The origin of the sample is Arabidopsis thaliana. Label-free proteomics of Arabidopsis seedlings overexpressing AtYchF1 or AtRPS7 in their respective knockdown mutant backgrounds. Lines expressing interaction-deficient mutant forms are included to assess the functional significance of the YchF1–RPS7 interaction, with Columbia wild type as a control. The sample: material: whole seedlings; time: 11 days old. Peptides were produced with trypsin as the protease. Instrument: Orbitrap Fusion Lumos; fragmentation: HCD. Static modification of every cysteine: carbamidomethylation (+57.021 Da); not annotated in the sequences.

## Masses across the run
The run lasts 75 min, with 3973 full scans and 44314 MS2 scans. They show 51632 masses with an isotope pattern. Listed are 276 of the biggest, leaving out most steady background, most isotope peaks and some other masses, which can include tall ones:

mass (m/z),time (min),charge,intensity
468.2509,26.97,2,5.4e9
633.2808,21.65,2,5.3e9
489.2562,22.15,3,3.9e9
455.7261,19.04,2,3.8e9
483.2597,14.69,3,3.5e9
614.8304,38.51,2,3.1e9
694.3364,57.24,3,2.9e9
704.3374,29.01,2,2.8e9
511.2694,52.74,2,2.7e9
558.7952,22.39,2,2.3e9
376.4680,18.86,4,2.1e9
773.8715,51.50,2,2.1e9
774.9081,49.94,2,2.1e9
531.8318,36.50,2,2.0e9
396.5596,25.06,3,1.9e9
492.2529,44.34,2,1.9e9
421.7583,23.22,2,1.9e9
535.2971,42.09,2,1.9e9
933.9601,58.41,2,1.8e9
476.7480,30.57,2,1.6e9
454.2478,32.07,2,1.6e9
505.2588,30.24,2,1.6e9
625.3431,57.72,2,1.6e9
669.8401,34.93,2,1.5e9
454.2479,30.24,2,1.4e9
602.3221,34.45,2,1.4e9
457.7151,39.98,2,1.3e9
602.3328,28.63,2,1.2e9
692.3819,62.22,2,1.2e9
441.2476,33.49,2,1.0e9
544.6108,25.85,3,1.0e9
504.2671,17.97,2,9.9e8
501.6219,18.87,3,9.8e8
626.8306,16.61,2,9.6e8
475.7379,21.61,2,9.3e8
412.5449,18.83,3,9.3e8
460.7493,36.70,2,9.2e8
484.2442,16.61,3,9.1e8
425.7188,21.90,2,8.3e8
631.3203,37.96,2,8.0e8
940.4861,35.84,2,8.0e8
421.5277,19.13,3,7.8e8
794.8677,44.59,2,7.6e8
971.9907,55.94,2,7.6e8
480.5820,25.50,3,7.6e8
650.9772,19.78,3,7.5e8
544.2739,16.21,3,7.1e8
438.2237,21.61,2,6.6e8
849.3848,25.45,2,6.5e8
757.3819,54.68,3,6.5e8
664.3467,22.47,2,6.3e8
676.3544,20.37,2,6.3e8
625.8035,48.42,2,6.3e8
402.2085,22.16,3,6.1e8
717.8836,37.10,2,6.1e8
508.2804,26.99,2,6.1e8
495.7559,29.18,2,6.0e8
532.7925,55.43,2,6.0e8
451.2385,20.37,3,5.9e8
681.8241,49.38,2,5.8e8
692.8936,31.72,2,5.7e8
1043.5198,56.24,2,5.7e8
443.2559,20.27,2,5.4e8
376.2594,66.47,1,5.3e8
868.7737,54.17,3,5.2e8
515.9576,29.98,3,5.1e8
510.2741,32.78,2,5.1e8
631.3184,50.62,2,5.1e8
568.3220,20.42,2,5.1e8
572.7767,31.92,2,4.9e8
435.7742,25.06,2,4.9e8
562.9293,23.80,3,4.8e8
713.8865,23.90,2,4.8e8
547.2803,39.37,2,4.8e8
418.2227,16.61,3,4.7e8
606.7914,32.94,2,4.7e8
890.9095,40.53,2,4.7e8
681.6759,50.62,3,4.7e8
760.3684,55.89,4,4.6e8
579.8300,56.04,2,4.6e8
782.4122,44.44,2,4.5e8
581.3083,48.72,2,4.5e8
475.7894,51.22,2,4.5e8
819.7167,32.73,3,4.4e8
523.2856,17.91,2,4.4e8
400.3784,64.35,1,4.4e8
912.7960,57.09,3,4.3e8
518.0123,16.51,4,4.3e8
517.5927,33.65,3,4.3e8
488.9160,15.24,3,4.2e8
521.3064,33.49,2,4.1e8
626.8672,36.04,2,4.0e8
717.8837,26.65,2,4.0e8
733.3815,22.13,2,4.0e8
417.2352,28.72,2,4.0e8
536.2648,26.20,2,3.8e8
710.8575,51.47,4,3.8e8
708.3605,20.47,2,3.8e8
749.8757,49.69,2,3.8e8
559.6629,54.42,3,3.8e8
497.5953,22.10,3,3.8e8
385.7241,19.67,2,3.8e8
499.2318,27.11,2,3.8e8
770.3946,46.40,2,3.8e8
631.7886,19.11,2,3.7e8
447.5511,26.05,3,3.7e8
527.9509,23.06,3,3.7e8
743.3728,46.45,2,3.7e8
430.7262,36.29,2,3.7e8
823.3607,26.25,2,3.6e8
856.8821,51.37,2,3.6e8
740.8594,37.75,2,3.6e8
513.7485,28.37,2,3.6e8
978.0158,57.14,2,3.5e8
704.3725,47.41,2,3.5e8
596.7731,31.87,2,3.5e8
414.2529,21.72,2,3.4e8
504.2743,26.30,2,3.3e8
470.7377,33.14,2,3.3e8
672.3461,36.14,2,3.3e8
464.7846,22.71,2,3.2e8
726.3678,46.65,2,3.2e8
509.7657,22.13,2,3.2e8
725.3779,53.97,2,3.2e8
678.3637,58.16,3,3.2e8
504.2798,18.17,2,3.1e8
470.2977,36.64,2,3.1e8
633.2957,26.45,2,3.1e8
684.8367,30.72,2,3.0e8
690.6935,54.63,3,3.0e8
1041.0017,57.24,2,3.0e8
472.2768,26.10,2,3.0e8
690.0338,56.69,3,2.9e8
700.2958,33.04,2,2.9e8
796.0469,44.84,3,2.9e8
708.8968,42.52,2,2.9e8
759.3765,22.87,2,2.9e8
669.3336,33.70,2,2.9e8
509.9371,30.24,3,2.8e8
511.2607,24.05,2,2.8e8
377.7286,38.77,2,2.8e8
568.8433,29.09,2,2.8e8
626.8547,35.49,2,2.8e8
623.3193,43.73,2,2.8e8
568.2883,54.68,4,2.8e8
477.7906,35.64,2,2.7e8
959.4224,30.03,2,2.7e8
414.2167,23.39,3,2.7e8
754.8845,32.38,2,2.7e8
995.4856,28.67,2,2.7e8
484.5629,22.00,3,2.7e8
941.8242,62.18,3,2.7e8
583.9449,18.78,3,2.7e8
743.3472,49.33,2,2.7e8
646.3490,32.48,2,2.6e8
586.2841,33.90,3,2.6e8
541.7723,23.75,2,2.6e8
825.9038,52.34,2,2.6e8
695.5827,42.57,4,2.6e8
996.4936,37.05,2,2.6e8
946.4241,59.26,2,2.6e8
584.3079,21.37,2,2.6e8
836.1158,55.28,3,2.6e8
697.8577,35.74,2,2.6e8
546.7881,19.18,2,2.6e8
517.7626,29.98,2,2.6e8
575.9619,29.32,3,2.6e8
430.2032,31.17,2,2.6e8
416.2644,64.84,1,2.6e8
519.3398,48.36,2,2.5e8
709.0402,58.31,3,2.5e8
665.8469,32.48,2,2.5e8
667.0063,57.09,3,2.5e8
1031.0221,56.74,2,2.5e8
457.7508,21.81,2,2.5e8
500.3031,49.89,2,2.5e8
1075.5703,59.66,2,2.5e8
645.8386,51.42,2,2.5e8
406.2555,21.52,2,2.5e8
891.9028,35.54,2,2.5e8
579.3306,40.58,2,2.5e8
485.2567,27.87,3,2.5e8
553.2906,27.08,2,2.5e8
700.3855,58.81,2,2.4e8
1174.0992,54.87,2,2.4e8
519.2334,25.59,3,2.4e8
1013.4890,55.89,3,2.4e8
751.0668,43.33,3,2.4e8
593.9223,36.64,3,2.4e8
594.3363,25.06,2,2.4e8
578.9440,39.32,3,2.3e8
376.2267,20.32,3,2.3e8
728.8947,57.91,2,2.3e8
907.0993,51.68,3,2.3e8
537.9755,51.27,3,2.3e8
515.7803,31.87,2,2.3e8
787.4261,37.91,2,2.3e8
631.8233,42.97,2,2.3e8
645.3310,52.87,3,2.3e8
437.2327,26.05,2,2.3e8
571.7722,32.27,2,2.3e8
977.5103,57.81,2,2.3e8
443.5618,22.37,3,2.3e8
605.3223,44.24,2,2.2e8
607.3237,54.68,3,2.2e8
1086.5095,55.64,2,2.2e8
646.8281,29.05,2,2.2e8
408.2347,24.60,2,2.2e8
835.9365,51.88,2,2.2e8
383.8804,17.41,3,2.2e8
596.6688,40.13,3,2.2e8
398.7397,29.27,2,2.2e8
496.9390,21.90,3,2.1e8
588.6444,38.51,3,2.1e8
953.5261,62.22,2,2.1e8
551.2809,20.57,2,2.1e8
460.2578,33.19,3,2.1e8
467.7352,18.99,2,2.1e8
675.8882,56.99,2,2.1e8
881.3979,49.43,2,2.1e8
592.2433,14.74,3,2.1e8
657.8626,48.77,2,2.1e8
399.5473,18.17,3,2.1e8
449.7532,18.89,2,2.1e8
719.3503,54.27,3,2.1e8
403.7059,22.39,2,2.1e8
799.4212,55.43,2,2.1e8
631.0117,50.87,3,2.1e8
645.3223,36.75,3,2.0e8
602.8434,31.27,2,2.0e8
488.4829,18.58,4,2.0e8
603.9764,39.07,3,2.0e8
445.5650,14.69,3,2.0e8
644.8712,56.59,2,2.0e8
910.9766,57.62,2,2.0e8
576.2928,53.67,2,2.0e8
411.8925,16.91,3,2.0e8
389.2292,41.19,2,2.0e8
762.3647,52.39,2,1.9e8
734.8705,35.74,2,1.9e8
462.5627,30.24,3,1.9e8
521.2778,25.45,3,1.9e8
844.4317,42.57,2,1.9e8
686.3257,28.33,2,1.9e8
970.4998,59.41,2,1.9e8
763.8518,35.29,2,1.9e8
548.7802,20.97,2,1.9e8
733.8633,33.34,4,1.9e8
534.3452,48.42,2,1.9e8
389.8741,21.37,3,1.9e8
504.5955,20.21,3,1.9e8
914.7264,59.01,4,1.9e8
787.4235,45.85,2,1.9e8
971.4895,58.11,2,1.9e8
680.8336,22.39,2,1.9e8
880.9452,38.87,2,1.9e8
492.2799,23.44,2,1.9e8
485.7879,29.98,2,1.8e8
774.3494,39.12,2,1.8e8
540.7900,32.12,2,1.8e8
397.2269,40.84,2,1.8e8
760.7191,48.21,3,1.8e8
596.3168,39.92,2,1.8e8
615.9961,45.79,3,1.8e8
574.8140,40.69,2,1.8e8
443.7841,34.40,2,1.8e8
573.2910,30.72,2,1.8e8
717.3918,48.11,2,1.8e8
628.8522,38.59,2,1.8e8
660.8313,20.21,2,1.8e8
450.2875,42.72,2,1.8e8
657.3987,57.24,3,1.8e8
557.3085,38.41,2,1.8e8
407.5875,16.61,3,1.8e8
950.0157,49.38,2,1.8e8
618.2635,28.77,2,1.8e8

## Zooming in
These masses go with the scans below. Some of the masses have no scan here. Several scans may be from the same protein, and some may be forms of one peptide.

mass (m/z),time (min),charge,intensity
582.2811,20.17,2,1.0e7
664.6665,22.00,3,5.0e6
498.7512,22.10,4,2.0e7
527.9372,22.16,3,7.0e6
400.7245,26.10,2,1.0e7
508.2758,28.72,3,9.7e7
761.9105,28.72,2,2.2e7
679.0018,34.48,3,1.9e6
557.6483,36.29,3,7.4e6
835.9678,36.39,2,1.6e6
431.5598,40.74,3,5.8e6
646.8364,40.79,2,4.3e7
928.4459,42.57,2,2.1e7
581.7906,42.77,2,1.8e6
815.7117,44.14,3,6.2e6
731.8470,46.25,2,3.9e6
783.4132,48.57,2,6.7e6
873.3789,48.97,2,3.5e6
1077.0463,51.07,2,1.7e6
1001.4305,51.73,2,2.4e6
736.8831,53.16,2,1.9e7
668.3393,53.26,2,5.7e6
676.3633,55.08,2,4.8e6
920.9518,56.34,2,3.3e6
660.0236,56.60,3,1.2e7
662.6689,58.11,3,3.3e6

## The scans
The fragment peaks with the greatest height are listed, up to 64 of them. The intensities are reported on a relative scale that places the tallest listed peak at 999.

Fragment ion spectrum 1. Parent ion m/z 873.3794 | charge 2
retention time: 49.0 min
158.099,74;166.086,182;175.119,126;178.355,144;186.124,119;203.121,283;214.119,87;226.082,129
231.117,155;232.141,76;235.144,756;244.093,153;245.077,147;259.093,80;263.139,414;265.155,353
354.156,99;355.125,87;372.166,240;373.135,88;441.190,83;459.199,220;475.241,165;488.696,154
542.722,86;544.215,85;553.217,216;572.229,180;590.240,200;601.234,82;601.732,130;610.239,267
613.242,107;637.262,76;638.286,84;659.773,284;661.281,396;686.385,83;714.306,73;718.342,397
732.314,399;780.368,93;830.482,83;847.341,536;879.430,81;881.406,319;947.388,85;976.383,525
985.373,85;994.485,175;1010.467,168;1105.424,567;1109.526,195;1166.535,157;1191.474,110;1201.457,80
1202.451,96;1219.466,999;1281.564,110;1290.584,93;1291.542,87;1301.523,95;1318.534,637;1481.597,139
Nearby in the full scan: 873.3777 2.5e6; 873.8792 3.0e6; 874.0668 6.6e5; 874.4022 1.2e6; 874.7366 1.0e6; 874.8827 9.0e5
Suggested sequence: SFHSMAADEENVYVF
Confidence in the match: 99%
Lower-ranked matches: nothing close
Assignments:
166.086 → y1
186.124 → int. NV-CO
214.119 → int. NV
226.082 → int. EN-H2O
235.144 → int. VY-CO
244.093 → int. EN
245.077 → int. DE
259.093 → int. EE
263.139 → int. VY
265.155 → y2
354.156 → b3-H2O
355.125 → int. EEN-H2O
372.166 → b3
373.135 → int. EEN
441.190 → b4-H2O
459.199 → b4
488.696 → b9(2+)
544.215 → b10-H2O(2+)
553.217 → b10(2+)
572.229 → b5-H2O
590.240 → b5
601.234 → b11-H2O(2+)
610.239 → b11(2+)
659.773 → b12(2+)
661.281 → b6
714.306 → b7-H2O
732.314 → b7
847.341 → b8
881.406 → y7-H2O
976.383 → b9
1105.424 → b10
1191.474 → a11
1201.457 → b11-H2O
1202.451 → b11-NH3
1219.466 → b11
1318.534 → b12
1481.597 → b13

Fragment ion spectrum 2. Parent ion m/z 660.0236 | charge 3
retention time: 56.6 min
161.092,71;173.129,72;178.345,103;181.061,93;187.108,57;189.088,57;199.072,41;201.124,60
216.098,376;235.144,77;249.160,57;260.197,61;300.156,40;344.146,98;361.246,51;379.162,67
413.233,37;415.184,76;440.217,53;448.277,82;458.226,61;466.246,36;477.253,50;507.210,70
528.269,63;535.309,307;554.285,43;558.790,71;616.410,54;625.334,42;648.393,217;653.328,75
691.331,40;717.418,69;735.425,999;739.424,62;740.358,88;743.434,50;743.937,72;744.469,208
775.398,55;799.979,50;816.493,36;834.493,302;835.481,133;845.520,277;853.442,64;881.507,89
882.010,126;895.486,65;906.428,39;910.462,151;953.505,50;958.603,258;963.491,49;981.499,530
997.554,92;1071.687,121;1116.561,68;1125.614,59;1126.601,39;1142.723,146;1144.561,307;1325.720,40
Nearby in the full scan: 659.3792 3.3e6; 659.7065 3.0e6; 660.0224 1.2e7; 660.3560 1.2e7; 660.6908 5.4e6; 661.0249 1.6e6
Suggested sequence: STDVLHSLGAYVSLSSTIK
Confidence in the match: 99%
Lower-ranked matches: nothing close
Assignments:
161.092 → a2
173.129 → int. SL-CO
187.108 → int. VS
189.088 → b2
201.124 → int. SL
260.197 → y2
361.246 → y3
448.277 → y4
535.309 → y5
625.334 → a6
648.393 → y6
653.328 → b6
717.418 → y7-H2O
735.425 → y7
740.358 → b7
834.493 → y8
853.442 → b8
895.486 → y17(2+)
910.462 → b9
953.505 → a10
963.491 → b10-H2O
981.499 → b10
997.554 → y9
1125.614 → y11
1144.561 → b11
1325.720 → y13

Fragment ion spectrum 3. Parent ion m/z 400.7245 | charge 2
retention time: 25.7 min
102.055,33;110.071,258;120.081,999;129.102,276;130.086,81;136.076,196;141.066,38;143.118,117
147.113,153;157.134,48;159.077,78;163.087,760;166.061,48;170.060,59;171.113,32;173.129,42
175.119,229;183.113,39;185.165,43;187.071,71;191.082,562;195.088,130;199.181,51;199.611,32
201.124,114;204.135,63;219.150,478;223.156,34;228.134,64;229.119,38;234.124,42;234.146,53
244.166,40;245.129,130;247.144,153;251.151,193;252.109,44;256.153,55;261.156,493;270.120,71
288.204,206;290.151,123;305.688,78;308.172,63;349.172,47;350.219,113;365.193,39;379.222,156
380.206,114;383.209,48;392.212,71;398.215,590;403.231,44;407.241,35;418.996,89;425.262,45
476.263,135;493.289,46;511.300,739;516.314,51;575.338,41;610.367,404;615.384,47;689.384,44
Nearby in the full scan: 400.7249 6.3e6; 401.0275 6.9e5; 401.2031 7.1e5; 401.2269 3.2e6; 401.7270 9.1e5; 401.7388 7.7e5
Suggested sequence: (+43.01)-FVLHGGK
Confidence in the match: 90%
Lower-ranked matches: nothing close
Assignments:
110.071 → imm. H
120.081 → imm. F
129.102 → y1-H2O
130.086 → y1-NH3
147.113 → y1
163.087 → a1
191.082 → b1
195.088 → int. HG
199.611 → y4(2+)
204.135 → y2
223.156 → int. LH-CO
251.151 → int. LH
252.109 → int. HGG
256.153 → y5(2+)
261.156 → y3
290.151 → b2
305.688 → y6(2+)
308.172 → int. LHG
350.219 → int. VLH
365.193 → int. LHGG
380.206 → y4-H2O
392.212 → p-NH3(2+)
398.215 → y4
403.231 → b3
407.241 → int. VLHG
511.300 → y5
610.367 → y6

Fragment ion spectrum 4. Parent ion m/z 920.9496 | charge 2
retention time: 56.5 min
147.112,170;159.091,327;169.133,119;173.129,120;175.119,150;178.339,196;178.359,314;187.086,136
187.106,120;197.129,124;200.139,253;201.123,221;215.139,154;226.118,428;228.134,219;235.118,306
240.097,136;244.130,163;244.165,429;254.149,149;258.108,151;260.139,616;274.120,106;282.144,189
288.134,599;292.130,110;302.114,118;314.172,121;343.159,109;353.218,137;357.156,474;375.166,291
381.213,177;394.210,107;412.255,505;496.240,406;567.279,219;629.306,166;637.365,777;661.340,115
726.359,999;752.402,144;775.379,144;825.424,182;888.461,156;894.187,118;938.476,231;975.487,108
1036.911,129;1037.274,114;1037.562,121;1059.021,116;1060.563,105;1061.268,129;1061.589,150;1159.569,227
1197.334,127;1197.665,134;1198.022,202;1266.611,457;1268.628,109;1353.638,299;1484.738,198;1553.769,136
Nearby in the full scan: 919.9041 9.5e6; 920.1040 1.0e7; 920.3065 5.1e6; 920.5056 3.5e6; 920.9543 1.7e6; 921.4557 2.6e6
Suggested sequence: TWSISPATGDVPHLSCL
Confidence in the match: 99%
Lower-ranked matches: nothing close
Assignments:
159.091 → imm. W
260.139 → a2
274.120 → y2-H2O
288.134 → b2
292.130 → y2
357.156 → b3-H2O
375.166 → b3
629.306 → y5
726.359 → y6
775.379 → b15(2+)
825.424 → y7
1266.611 → y12
1353.638 → y13
1553.769 → y15

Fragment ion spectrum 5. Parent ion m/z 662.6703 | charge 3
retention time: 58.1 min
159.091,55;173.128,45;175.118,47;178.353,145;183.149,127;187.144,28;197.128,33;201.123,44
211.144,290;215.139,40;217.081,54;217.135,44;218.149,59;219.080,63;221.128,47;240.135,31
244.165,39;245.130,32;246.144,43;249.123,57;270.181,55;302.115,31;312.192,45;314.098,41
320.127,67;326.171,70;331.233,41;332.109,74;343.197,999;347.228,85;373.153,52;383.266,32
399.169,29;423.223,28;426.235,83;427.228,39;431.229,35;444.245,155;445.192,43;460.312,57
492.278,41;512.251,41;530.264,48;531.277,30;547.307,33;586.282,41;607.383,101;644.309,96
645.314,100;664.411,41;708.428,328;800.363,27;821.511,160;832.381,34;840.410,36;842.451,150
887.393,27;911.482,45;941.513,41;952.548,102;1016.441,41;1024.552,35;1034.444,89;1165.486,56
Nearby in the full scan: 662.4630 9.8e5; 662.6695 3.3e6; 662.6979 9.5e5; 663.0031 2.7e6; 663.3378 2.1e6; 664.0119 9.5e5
Suggested sequence: EKVNDMTSEMITFLSIK
Confidence in the match: 90%
Lower-ranked matches: nothing close
Assignments:
240.135 → b2-H2O
302.115 → int. MTS-H2O
320.127 → int. MTS
347.228 → y3
460.312 → y4
586.282 → b5
607.383 → y5
708.428 → y6
800.363 → b7-H2O
821.511 → y7
887.393 → b8-H2O
952.548 → y8
1016.441 → b9-H2O
1034.444 → b9
1165.486 → b10

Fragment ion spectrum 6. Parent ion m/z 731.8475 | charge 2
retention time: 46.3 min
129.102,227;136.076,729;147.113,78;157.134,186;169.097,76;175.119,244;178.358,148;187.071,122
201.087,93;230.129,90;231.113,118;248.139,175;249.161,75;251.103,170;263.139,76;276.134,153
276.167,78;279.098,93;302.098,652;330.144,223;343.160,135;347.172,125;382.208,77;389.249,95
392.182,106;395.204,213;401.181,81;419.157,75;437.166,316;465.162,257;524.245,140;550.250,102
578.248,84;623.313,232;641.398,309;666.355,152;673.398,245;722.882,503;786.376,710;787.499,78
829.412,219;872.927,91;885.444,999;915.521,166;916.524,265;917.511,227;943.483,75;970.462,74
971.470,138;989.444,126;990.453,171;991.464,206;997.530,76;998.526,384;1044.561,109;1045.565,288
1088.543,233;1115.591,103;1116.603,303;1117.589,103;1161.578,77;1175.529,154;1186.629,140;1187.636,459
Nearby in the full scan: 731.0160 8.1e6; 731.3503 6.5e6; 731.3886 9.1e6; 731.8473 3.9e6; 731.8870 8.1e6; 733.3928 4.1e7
Suggested sequence: ADDYIVYVEGYR
Confidence in the match: 99%
Lower-ranked matches: nothing close
Assignments:
136.076 → imm. Y
175.119 → y1
187.071 → b2
302.098 → b3
392.182 → int. DYI
395.204 → y3
437.166 → a4
465.162 → b4
524.245 → y4
550.250 → a5
578.248 → b5
623.313 → y5
786.376 → y6
885.444 → y7
998.526 → y8

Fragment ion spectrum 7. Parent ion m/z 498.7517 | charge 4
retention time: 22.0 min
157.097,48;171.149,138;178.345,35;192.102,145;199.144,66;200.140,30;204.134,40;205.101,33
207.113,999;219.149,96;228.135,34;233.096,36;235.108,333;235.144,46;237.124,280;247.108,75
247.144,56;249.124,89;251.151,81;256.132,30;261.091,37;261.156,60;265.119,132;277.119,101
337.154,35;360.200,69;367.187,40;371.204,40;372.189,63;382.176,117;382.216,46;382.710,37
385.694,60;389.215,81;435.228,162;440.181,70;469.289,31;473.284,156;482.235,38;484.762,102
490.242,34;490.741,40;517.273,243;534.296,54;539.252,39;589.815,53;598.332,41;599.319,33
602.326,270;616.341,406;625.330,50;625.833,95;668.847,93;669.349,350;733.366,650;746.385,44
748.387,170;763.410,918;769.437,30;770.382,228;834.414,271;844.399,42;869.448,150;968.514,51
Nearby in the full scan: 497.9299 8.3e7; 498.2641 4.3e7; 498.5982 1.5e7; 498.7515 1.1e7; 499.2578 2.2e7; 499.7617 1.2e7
Suggested sequence: FEYVNGSQVVVGDEHGKK
Confidence in the match: 90%
Lower-ranked matches: nothing close
Assignments:
249.124 → a2
277.119 → b2
385.694 → y7(2+)
435.228 → y8(2+)
440.181 → b3
469.289 → y4
484.762 → y9(2+)
534.296 → y10(2+)
539.252 → b4
589.815 → y11-NH3(2+)
598.332 → y5
770.382 → y7
869.448 → y8
968.514 → y9
Probably mixed in: SFFVQQNK, 2+, precursor 499.26. Ions: b2 235.108, y2 261.156, b3 382.176, y3 389.215, y4 517.273, y5 616.341, y6 763.410

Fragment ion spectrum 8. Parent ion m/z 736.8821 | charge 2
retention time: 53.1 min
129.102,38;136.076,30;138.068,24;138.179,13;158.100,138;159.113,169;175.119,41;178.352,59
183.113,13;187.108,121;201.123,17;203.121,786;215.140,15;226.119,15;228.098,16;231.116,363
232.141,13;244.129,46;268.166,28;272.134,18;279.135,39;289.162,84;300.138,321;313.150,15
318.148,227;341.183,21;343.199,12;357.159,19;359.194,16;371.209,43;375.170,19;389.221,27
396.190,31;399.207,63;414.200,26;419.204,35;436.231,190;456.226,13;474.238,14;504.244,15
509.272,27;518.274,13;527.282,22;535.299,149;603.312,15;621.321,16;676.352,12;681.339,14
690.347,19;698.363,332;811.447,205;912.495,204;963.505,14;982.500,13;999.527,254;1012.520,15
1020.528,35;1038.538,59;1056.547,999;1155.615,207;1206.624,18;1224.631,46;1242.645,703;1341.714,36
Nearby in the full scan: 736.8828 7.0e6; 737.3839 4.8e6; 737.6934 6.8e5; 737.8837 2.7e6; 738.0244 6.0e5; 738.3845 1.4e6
Suggested sequence: MVSVGSTLYVFGGR
Confidence in the match: 99%
Lower-ranked matches: nothing close
Assignments:
136.076 → imm. Y
159.113 → int. VS-CO
175.119 → y1
187.108 → int. VS
203.121 → a2
215.140 → int. TL
226.119 → int. SVG-H2O
231.116 → b2
232.141 → y2
244.129 → int. SVG
272.134 → y3-NH3
289.162 → y3
300.138 → b3-H2O
318.148 → b3
343.199 → int. VSVG
359.194 → int. GSTL
399.207 → b4-H2O
419.204 → y4-NH3
436.231 → y4
456.226 → b5-H2O
474.238 → b5
518.274 → y5-NH3
535.299 → y5
681.339 → y6-NH3
698.363 → y6
811.447 → y7
912.495 → y8
982.500 → y9-NH3
999.527 → y9
1038.538 → y10-H2O
1056.547 → y10
1155.615 → y11
1224.631 → y12-H2O
1242.645 → y12
1341.714 → y13

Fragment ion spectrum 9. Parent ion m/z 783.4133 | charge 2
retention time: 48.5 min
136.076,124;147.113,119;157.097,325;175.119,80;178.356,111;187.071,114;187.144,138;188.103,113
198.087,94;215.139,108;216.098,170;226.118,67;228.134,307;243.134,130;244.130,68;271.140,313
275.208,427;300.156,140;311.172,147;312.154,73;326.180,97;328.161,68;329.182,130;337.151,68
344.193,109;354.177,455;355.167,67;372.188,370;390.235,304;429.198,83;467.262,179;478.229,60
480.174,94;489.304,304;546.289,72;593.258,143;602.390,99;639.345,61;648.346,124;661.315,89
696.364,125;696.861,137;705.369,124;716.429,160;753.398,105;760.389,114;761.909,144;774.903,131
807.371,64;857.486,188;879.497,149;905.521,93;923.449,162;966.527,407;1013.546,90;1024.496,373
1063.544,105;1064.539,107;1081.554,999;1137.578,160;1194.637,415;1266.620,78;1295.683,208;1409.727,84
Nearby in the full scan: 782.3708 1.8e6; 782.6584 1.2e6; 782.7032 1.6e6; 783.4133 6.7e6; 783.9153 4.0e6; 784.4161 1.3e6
Suggested sequence: (+43.01)-LNTLDSYNIVDKK
Confidence in the match: 90%
Lower-ranked matches: nothing close
Assignments:
136.076 → imm. Y
147.113 → y1
157.097 → b1
187.144 → int. TL-CO
188.103 → int. NT-CO
198.087 → int. NT-H2O
215.139 → int. TL
216.098 → int. NT
228.134 → int. NI
244.130 → int. DK
271.140 → b2
275.208 → y2
311.172 → int. NTL-H2O
329.182 → int. NTL
344.193 → a3
354.177 → b3-H2O
372.188 → b3
390.235 → y3
467.262 → b4-H2O
478.229 → int. SYNI
480.174 → int. DSYN
489.304 → y4
602.390 → y5
639.345 → y11-H2O(2+)
648.346 → y11(2+)
696.364 → y12-H2O(2+)
696.861 → y12-NH3(2+)
705.369 → y12(2+)
716.429 → y6
774.903 → p-NH3(2+)
879.497 → y7
966.527 → y8
1063.544 → y9-H2O
1064.539 → y9-H2O 13C
1081.554 → y9
1194.637 → y10
1295.683 → y11
1409.727 → y12

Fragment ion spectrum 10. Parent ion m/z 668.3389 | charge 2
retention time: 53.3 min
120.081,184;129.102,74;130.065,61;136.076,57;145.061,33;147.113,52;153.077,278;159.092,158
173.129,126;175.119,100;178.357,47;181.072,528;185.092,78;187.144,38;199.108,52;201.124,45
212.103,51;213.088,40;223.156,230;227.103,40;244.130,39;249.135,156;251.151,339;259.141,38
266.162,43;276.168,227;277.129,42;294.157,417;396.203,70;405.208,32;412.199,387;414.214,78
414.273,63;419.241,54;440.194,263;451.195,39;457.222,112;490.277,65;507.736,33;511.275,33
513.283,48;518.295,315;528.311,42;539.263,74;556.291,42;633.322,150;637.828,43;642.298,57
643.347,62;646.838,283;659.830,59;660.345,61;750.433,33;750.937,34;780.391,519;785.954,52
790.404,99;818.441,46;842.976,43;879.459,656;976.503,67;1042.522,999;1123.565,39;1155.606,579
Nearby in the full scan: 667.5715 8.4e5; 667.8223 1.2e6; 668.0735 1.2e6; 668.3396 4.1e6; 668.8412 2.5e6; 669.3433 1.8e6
Suggested sequence: (+43.01)-HLYVFDLETR
Confidence in the match: 90%
Lower-ranked matches: nothing close
Assignments:
120.081 → imm. F
136.076 → imm. Y
153.077 → a1
175.119 → y1
181.072 → b1
259.141 → y2-NH3
266.162 → a2
276.168 → y2
294.157 → b2
405.208 → y3
457.222 → b3
518.295 → y4
556.291 → b4
633.322 → y5
659.830 → p-NH3(2+)
780.391 → y6
879.459 → y7
1042.522 → y8
1155.606 → y9

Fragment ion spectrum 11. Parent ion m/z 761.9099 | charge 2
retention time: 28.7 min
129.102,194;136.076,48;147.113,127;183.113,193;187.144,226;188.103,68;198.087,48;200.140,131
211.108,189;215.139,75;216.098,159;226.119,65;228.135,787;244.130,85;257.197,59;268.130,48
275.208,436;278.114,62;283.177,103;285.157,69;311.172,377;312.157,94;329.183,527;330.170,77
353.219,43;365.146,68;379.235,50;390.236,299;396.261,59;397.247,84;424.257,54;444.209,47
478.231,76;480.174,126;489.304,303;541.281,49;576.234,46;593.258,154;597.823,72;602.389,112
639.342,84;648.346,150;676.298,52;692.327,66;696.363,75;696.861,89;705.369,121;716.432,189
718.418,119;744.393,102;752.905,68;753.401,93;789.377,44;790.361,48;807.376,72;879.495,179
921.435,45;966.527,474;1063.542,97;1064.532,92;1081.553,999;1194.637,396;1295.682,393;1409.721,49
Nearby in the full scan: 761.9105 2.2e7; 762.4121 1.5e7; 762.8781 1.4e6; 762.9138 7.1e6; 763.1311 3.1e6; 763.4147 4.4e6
Relative to scan 9, the neutral mass is about 43.01 Da lighter. Shared peaks include that scan's y7, y8, y9, y10, y11, y11(2+), y12 and y12(2+). Shifted by that mass: scan 9's b2 to 228.135, b3 to 329.183.
Suggested sequence: LNTLDSYNIVDKK
Confidence in the match: 99%
Lower-ranked matches: nothing close
Assignments:
129.102 → y1-H2O
136.076 → imm. Y
147.113 → y1
187.144 → int. TL-CO
188.103 → int. NT-CO
198.087 → int. NT-H2O
200.140 → a2
211.108 → b2-NH3
215.139 → int. TL
216.098 → int. NT
228.135 → b2
244.130 → int. DK
257.197 → y2-H2O
275.208 → y2
278.114 → int. YN
311.172 → b3-H2O
312.157 → b3-NH3
329.183 → b3
365.146 → int. SYN
390.236 → y3
424.257 → b4-H2O
444.209 → int. NTLD
478.231 → int. SYNI
480.174 → int. DSYN
489.304 → y4
541.281 → y9(2+)
597.823 → y10(2+)
602.389 → y5
639.342 → y11-H2O(2+)
648.346 → y11(2+)
696.363 → y12-H2O(2+)
696.861 → y12-NH3(2+)
705.369 → y12(2+)
716.432 → y6
752.905 → p-H2O(2+)
753.401 → p-NH3(2+)
789.377 → b7-H2O
790.361 → b7-NH3
879.495 → y7
921.435 → b8
966.527 → y8
1063.542 → y9-H2O
1064.532 → y9-NH3
1081.553 → y9
1194.637 → y10
1295.682 → y11
1409.721 → y12

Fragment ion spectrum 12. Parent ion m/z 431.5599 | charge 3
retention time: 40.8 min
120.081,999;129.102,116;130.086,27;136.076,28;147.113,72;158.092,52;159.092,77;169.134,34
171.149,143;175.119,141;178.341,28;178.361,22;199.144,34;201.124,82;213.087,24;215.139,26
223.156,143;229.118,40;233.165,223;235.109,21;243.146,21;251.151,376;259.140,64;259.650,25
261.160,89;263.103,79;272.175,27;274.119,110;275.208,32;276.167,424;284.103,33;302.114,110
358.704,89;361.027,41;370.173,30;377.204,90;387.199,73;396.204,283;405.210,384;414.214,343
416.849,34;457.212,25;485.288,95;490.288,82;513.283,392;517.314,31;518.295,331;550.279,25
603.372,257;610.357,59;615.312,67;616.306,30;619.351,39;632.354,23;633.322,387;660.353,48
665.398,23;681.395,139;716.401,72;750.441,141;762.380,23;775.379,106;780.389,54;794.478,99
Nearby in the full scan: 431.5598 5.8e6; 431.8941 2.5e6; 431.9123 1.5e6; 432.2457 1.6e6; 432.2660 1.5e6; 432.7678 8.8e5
Relative to scan 10, the neutral mass is about 43.01 Da lighter. Recurring here: that scan's y1, y2, y3, y4, y5 and y6. Shifted by that mass: scan 10's b2 to 251.151, b3 to 414.214, b4 to 513.283.
Suggested sequence: HLYVFDLETR
Confidence in the match: 99%
Lower-ranked matches: nothing close
Assignments:
120.081 → imm. F
136.076 → imm. Y
158.092 → y1-NH3
175.119 → y1
201.124 → int. DL-CO
223.156 → a2
229.118 → int. DL
235.109 → int. FD-CO
251.151 → b2
259.140 → y2-NH3
259.650 → y4(2+)
263.103 → int. FD
276.167 → y2
387.199 → y3-H2O
396.204 → b3-H2O
405.210 → y3
414.214 → b3
485.288 → a4
513.283 → b4
518.295 → y4
615.312 → y5-H2O
632.354 → a5
633.322 → y5
660.353 → b5
762.380 → y6-H2O
775.379 → b6
780.389 → y6

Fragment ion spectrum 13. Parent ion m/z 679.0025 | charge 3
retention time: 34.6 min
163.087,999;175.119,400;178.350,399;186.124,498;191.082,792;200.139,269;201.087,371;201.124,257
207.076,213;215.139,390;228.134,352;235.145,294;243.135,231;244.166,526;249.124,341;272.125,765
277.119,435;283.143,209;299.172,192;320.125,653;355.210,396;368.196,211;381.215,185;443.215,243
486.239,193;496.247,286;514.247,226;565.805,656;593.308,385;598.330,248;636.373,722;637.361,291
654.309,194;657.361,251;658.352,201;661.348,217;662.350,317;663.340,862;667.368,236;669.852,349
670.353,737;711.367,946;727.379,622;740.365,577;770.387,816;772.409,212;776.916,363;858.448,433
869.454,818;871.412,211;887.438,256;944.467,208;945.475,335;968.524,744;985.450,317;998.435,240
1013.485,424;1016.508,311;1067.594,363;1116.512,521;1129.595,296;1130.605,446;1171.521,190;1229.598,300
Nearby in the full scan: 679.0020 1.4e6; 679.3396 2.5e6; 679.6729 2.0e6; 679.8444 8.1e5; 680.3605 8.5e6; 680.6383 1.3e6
Against scan 7, this peptide measures about 43.01 Da heavier. Shared peaks include that scan's y5, y7, y8 and y9. Shifted by that mass: that scan's b2 to 320.125.
Suggested sequence: (+43.01)-FEYVNGSQVVVGDEHGKK
Confidence in the match: 70%
Lower-ranked matches: nothing close
Assignments:
163.087 → a1
191.082 → b1
235.145 → y4(2+)
272.125 → int. VGD
320.125 → b2
598.330 → y5
661.348 → y13-H2O(2+)
670.353 → y13(2+)
727.379 → y14(2+)
770.387 → y7
776.916 → y15(2+)
858.448 → y16(2+)
869.454 → y8
968.524 → y9
1067.594 → y10

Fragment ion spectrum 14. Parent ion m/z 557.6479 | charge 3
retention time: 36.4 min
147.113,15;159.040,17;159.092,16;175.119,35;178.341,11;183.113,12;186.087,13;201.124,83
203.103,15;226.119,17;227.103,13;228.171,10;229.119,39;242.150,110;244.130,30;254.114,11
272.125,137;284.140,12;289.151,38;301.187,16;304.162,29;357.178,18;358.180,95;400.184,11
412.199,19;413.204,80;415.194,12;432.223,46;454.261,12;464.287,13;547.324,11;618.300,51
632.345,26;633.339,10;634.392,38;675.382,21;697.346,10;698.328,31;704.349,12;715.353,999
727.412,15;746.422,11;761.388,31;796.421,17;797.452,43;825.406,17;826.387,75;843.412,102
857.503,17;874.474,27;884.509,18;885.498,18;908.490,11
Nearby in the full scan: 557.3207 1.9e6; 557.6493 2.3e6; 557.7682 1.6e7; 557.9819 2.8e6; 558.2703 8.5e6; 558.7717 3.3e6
Suggested sequence: KVYVGQAQYGIAFVK
Confidence in the match: 90%
Lower-ranked matches: nothing close
Assignments:
147.113 → y1
228.171 → b2
464.287 → y4
547.324 → b5
632.345 → y12-NH3(2+)
634.392 → y6
675.382 → b6
746.422 → b7
797.452 → y7
874.474 → b8
908.490 → y8-NH3

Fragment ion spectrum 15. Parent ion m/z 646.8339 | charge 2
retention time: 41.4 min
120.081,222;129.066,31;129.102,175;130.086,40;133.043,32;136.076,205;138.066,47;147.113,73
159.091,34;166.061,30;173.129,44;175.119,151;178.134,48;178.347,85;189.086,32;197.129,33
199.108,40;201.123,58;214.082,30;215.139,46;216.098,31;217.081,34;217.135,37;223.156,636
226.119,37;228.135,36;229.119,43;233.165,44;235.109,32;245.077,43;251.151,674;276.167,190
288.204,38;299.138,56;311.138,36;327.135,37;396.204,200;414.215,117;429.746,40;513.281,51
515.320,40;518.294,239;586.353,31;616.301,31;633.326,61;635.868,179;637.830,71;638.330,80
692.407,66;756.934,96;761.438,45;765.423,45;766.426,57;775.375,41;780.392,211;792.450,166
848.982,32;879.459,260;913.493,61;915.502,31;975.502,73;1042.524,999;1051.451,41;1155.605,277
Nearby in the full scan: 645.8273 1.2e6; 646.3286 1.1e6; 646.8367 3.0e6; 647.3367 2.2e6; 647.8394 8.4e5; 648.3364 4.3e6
The same neutral mass as scan 12, at another charge. Recurring here: scan 12's b3, b4, b6, y1, y2, y4, y5 and y6.
Suggested sequence: HLYVFDLETR
Confidence in the match: 99%
Lower-ranked matches: nothing close
Assignments:
120.081 → imm. F
136.076 → imm. Y
175.119 → y1
201.123 → int. DL-CO
223.156 → a2
229.119 → int. DL
251.151 → b2
276.167 → y2
396.204 → b3-H2O
414.215 → b3
513.281 → b4
518.294 → y4
616.301 → y5-NH3
633.326 → y5
637.830 → p-H2O(2+)
638.330 → p-H2O(2+) 13C
775.375 → b6
780.392 → y6
879.459 → y7
1042.524 → y8
1155.605 → y9

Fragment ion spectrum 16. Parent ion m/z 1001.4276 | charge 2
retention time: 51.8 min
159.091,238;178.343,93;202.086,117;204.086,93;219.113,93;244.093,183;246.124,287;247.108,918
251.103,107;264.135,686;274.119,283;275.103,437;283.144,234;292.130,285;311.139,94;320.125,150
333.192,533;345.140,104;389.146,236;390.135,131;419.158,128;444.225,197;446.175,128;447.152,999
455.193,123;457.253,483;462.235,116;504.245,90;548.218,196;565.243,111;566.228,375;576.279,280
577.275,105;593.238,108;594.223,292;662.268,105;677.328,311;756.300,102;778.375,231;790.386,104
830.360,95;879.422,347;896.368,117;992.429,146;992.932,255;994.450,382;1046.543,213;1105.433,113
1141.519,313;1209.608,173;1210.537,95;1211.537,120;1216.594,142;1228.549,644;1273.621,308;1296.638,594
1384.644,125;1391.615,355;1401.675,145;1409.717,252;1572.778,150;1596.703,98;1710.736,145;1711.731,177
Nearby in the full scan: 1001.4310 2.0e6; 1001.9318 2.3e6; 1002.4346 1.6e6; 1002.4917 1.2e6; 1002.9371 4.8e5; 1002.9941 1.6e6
Suggested sequence: QYN(+0.98)GFYSFDTTTNEWK
Confidence in the match: 95%
Lower-ranked matches: nothing close
Assignments:
159.091 → imm. W
244.093 → int. NE
251.103 → int. YS
264.135 → a2
274.119 → b2-H2O
275.103 → b2-NH3
283.144 → int. FY-CO
292.130 → b2
311.139 → int. FY
320.125 → int. N(+0.98)GF
333.192 → y2
345.140 → int. TNE
389.146 → b3-H2O
390.135 → b3-NH3
444.225 → y3-H2O
447.152 → b4-NH3
455.193 → int. GFYS
462.235 → y3
576.279 → y4
593.238 → b5-H2O
594.223 → b5-NH3
677.328 → y5
756.300 → b6-H2O
778.375 → y6
879.422 → y7
992.429 → p-H2O(2+)
992.932 → p-H2O(2+) 13C
994.450 → y8
1105.433 → b9-H2O
1141.519 → y9
1210.537 → y10-H2O
1211.537 → y10-H2O 13C
1228.549 → y10
1391.615 → y11
1710.736 → y14
1711.731 → y14 13C

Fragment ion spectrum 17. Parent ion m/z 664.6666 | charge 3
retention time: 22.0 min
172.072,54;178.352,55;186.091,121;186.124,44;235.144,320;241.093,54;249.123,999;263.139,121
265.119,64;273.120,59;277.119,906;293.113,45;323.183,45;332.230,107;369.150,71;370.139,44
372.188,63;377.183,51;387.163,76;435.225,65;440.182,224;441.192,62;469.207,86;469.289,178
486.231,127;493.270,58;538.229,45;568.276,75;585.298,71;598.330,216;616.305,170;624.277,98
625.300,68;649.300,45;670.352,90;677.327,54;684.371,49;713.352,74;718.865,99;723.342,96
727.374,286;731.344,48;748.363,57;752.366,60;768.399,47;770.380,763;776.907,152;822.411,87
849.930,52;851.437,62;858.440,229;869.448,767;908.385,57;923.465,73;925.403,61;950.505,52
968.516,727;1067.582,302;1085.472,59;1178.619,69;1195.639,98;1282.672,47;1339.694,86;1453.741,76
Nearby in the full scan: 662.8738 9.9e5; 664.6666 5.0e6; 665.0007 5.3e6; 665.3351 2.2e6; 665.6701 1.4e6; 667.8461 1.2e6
Same neutral mass as scan 7, in a different charge state and at about the same time. Shared peaks include scan 7's b2, b3, y4, y5, y7, y8, y8(2+) and y9.
Suggested sequence: FEYVNGSQVVVGDEHGKK
Confidence in the match: 99%
Lower-ranked matches: nothing close
Assignments:
172.072 → int. NG
186.124 → int. GK
235.144 → y4(2+)
249.123 → a2
263.139 → int. YV
265.119 → int. EY-CO
273.120 → int. GSQ
277.119 → b2
293.113 → int. EY
323.183 → int. HGK
332.230 → y3
372.188 → int. GSQV
377.183 → y7-NH3(2+)
387.163 → int. NGSQ
435.225 → y8(2+)
440.182 → b3
469.289 → y4
598.330 → y5
670.352 → y13(2+)
713.352 → y6
718.865 → y14-NH3(2+)
727.374 → y14(2+)
752.366 → y7-H2O
768.399 → y15-NH3(2+)
770.380 → y7
776.907 → y15(2+)
849.930 → y16-NH3(2+)
851.437 → y8-H2O
858.440 → y16(2+)
869.448 → y8
908.385 → b8-NH3
925.403 → b8
950.505 → y9-H2O
968.516 → y9
1067.582 → y10
1178.619 → y11-NH3
1195.639 → y11
1282.672 → y12
1339.694 → y13
1453.741 → y14

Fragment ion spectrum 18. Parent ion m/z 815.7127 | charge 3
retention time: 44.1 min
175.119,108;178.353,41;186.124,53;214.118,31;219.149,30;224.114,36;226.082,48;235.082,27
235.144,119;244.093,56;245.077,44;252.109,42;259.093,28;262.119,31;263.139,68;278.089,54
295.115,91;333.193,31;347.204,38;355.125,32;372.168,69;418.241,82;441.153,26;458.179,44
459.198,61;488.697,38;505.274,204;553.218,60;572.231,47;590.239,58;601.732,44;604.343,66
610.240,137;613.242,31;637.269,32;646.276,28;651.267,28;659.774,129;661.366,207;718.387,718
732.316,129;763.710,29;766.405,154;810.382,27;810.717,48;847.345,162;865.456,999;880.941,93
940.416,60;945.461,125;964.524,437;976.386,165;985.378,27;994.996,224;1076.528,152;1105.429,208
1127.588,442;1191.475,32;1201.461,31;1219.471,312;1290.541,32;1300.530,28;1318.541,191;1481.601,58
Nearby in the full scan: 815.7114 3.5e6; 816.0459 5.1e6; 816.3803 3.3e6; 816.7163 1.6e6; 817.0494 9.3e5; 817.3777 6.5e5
Compared with scan 1, this peptide measures about 699.37 Da heavier. Shared peaks include that scan's b9(2+), b10, b10(2+), b11, b11(2+), b12, b12(2+) and b13. Shifted by that mass: scan 1's y1 to 865.456 (y9 here), y2 to 964.524 (y10 here).
Suggested sequence: SFHSMAADEENVYVFGGVSATAR
Confidence in the match: 99%
Lower-ranked matches: nothing close
Assignments:
175.119 → y1
186.124 → int. NV-CO
214.118 → int. NV
226.082 → int. EN-H2O
235.144 → int. VY-CO
244.093 → int. EN
245.077 → int. DE
259.093 → int. EE
262.119 → int. FGG
263.139 → int. VY
347.204 → y3
372.168 → b3
418.241 → y4
459.198 → b4
488.697 → b9(2+)
505.274 → y5
553.218 → b10(2+)
572.231 → b5-H2O
590.239 → b5
601.732 → b11-NH3(2+)
604.343 → y6
610.240 → b11(2+)
651.267 → b12-NH3(2+)
659.774 → b12(2+)
661.366 → y7
718.387 → y8
732.316 → b7
847.345 → b8
865.456 → y9
964.524 → y10
976.386 → b9
1105.429 → b10
1127.588 → y11
1191.475 → a11
1201.461 → b11-H2O
1219.471 → b11
1290.541 → a12
1300.530 → b12-H2O
1318.541 → b12
1481.601 → b13

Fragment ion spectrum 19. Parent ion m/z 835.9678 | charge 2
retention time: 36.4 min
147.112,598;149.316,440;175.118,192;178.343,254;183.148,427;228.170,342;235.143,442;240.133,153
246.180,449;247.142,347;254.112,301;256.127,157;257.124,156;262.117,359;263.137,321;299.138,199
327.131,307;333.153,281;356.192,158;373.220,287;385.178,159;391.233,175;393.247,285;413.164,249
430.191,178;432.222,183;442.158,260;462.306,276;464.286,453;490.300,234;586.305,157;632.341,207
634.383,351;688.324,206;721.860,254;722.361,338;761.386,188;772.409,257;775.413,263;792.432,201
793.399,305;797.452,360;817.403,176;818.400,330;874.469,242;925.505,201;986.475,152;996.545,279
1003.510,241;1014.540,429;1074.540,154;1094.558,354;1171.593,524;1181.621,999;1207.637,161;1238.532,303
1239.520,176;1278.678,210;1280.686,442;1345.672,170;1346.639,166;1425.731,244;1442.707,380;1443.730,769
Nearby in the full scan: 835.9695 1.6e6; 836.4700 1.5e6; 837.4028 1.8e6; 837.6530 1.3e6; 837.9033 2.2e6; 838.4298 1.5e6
The same neutral mass as scan 14, in a different charge state and at about the same time. Recurring here: scan 14's b2, b8, y1, y4, y6 and y7.
Suggested sequence: KVYVGQAQYGIAFVK
Confidence in the match: 99%
Lower-ranked matches: nothing close
Assignments:
147.112 → y1
228.170 → b2
246.180 → y2
257.124 → int. GQA
356.192 → int. VGQA
373.220 → b3-H2O
385.178 → int. GQAQ
391.233 → b3
393.247 → y3
462.306 → a4
464.286 → y4
490.300 → b4
632.341 → y12-NH3(2+)
634.383 → y6
797.452 → y7
874.469 → b8
925.505 → y8
996.545 → y9
1094.558 → b10
1181.621 → y11
1207.637 → b11
1278.678 → b12
1280.686 → y12
1425.731 → b13

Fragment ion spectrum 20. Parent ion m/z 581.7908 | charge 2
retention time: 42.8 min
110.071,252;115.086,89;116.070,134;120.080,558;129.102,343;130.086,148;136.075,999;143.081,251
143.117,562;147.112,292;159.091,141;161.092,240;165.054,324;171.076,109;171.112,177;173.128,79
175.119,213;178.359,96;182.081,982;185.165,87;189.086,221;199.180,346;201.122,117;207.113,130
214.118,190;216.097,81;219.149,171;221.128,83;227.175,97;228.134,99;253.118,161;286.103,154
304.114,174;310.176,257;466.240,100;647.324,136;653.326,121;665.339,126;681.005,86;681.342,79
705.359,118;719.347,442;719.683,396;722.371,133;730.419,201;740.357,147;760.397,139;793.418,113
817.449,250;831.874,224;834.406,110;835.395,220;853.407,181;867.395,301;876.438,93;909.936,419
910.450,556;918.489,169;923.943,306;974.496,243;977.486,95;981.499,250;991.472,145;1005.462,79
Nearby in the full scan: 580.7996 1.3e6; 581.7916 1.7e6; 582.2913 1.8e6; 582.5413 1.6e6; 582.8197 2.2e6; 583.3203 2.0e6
Relative to scan 2, the neutral mass is about 815.48 Da lighter. Shared peaks include scan 2's b2, b6, b7 and b10.
Suggested sequence: STDVLHSLGAY
Confidence in the match: 99%
Lower-ranked matches: nothing close
Assignments:
110.071 → imm. H
136.075 → imm. Y
161.092 → a2
171.076 → b2-H2O
182.081 → y1
189.086 → b2
253.118 → y2
286.103 → b3-H2O
304.114 → b3
653.326 → b6
740.357 → b7
760.397 → y7
974.496 → y9
981.499 → b10

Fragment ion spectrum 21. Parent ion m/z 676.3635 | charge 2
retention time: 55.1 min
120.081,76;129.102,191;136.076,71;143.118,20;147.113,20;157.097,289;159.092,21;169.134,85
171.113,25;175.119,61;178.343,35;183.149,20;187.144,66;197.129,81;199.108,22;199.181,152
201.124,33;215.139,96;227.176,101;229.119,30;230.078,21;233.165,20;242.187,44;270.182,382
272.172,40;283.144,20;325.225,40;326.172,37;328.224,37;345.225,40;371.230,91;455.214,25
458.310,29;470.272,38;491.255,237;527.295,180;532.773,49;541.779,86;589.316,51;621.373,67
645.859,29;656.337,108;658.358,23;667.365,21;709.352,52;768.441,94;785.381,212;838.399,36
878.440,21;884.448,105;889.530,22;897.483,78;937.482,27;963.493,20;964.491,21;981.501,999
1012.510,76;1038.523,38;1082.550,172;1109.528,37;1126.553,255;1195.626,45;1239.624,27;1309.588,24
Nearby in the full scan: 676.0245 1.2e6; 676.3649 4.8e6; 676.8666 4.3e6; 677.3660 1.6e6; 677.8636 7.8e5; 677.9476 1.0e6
Suggested sequence: (+43.01)-LLTPVEEGPTPR
Confidence in the match: 85%
Lower-ranked matches: nothing close
Assignments:
129.102 → a1
157.097 → b1
169.134 → int. PV-CO
171.113 → int. TP-CO
175.119 → y1
187.144 → int. LT-CO
197.129 → int. PV
199.108 → int. TP
201.124 → int. VE-CO
215.139 → int. LT
229.119 → int. VE
242.187 → a2
270.182 → b2
272.172 → y2
326.172 → int. PVE
371.230 → b3
455.214 → int. PVEE
470.272 → y4
491.255 → y9(2+)
527.295 → y5
532.773 → y10-H2O(2+)
541.779 → y10(2+)
589.316 → y11-H2O(2+)
656.337 → y6
667.365 → p-H2O(2+)
785.381 → y7
884.448 → y8
963.493 → y9-H2O
964.491 → y9-H2O 13C
981.501 → y9
1082.550 → y10
1195.626 → y11

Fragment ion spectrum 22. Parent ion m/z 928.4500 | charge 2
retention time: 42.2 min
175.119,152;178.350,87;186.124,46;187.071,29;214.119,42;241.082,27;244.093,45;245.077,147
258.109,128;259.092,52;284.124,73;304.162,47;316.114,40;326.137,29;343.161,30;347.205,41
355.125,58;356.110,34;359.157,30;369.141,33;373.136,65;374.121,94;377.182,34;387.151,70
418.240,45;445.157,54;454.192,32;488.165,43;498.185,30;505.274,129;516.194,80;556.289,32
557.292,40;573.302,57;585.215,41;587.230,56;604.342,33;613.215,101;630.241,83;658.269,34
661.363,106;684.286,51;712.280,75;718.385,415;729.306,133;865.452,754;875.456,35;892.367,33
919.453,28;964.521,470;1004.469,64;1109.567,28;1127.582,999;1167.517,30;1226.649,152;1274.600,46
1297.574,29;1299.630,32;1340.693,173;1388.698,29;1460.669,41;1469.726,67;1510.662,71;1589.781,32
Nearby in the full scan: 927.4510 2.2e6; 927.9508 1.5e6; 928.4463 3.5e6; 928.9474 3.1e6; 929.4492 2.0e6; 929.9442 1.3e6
Compared with scan 18, this peptide measures about 589.23 Da lighter. Shared peaks include scan 18's y4, y5, y6, y7, y8, y9, y10 and y11. Moved by the same mass: scan 18's b8 to 258.109 (b3 here), b9 to 387.151 (b4 here), b10 to 516.194 (b5 here), b11 to 630.241 (b6 here), b12 to 729.306 (b7 here).
Suggested sequence: AADEENVYVFGGVSATAR
Confidence in the match: 99%
Lower-ranked matches: nothing close
Assignments:
175.119 → y1
186.124 → int. NV-CO
187.071 → int. AD
214.119 → int. NV
241.082 → int. EE-H2O
244.093 → int. EN
245.077 → int. DE
258.109 → b3
259.092 → int. EE
316.114 → int. ADE
343.161 → int. ENV
347.205 → y3
355.125 → int. EEN-H2O
356.110 → int. DEE-H2O
359.157 → a4
369.141 → b4-H2O
373.136 → int. EEN
374.121 → int. DEE
377.182 → int. NVY
387.151 → b4
418.240 → y4
445.157 → int. ADEE
488.165 → int. DEEN
498.185 → b5-H2O
505.274 → y5
516.194 → b5
604.342 → y6
613.215 → b6-NH3
630.241 → b6
661.363 → y7
712.280 → b7-NH3
718.385 → y8
729.306 → b7
865.452 → y9
892.367 → b8
964.521 → y10
1109.567 → y11-H2O
1127.582 → y11
1226.649 → y12
1340.693 → y13
1469.726 → y14

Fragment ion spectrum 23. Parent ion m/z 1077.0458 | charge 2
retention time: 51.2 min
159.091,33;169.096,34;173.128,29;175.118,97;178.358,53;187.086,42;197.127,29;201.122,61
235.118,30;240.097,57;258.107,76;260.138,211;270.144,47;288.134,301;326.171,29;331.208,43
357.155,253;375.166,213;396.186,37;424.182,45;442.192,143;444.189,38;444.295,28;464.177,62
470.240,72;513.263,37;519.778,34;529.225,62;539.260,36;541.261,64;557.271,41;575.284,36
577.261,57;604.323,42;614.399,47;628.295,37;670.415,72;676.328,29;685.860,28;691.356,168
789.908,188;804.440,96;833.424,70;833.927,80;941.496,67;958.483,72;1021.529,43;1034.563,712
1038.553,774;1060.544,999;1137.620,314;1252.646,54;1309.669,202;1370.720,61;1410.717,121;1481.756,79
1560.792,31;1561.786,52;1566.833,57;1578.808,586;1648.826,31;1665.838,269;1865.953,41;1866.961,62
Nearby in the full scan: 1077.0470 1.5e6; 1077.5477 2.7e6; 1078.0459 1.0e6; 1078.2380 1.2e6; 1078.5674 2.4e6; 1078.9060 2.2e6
Against scan 4, this peptide measures about 312.19 Da heavier. Recurring here: that scan's b2 and b3. Moved by the same mass: that scan's y2 to 604.323 (y5 here), y5 to 941.496 (y8 here), y6 to 1038.553 (y9 here), y7 to 1137.620 (y10 here), y12 to 1578.808 (y15 here).
Suggested sequence: TWSISPATGDVPHLSCLGVR
Confidence in the match: 99%
Lower-ranked matches: nothing close
Assignments:
159.091 → imm. W
169.096 → int. PA
173.128 → int. SI-CO
175.118 → y1
197.127 → int. VP
201.122 → int. SI
235.118 → int. PH
260.138 → a2
270.144 → int. PAT
288.134 → b2
331.208 → y3
357.155 → b3-H2O
375.166 → b3
442.192 → int. PATGD
444.295 → y4
470.240 → b4-H2O
541.261 → int. PATGDV
557.271 → b5-H2O
575.284 → b5
604.323 → y5
691.356 → y6
789.908 → y15(2+)
804.440 → y7
833.424 → y16(2+)
833.927 → y16(2+) 13C
941.496 → y8
1021.529 → y9-NH3
1038.553 → y9
1137.620 → y10
1252.646 → y11
1309.669 → y12
1410.717 → y13
1481.756 → y14
1560.792 → y15-H2O
1561.786 → y15-NH3
1578.808 → y15
1648.826 → y16-NH3
1665.838 → y16
1865.953 → y18
1866.961 → y18 13C

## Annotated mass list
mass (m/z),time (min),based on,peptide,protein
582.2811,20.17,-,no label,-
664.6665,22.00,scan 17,FEYVNGSQVVVGDEHGKK,NSP1 (or a close relative)
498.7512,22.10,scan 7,FEYVNGSQVVVGDEHGKK,NSP1 (or a close relative)
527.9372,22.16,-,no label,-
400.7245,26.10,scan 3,(+43.01)-FVLHGGK,NSP1 (or a close relative)
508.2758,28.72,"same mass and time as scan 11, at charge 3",LNTLDSYNIVDKK,NSP1 (or a close relative)
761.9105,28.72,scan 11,LNTLDSYNIVDKK,NSP1 (or a close relative)
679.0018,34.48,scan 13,(+43.01)-FEYVNGSQVVVGDEHGKK (uncertain),"NSP1 (or a close relative), if the peptide is right"
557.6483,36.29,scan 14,KVYVGQAQYGIAFVK,NSP1 (or a close relative)
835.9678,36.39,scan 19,KVYVGQAQYGIAFVK,NSP1 (or a close relative)
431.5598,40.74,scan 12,HLYVFDLETR,NSP1 (or a close relative)
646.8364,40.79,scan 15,HLYVFDLETR,NSP1 (or a close relative)
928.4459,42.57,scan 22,AADEENVYVFGGVSATAR,NSP1 (or a close relative)
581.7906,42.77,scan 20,STDVLHSLGAY,NSP1 (or a close relative)
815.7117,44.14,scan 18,SFHSMAADEENVYVFGGVSATAR,NSP1 (or a close relative)
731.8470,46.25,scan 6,ADDYIVYVEGYR,NSP1 (or a close relative)
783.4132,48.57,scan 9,(+43.01)-LNTLDSYNIVDKK,NSP1 (or a close relative)
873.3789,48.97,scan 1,SFHSMAADEENVYVF,NSP1 (or a close relative)
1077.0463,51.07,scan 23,TWSISPATGDVPHLSCLGVR,NSP1
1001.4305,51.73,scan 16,QYN(+0.98)GFYSFDTTTNEWK,NSP1 (or a close relative)
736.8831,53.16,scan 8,MVSVGSTLYVFGGR,NSP1
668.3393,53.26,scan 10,(+43.01)-HLYVFDLETR,NSP1 (or a close relative)
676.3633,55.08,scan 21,(+43.01)-LLTPVEEGPTPR,NSP1 (or a close relative)
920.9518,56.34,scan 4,TWSISPATGDVPHLSCL,NSP1
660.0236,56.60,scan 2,STDVLHSLGAYVSLSSTIK,NSP1
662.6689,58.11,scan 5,EKVNDMTSEMITFLSIK,NSP1

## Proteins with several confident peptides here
- Scans 1, 2, 3, 4, 5, 6, 7, 8, 9, 10, 11, 12, 14, 15, 16, 17, 18, 19, 20, 21, 22 and 23: 17 peptides of Thiohydroximate-O-sulfate sulfur/sulfate-lyase (nitrile-forming) NSP1 (NSP1, Q9SDM9). These scans cover residues 26-58, 70-98, 116-122, 130-148, 194-237 and 242-305 of its 470 residues. 12 of the peptides could also come from a close relative. Scan 13 may belong here too.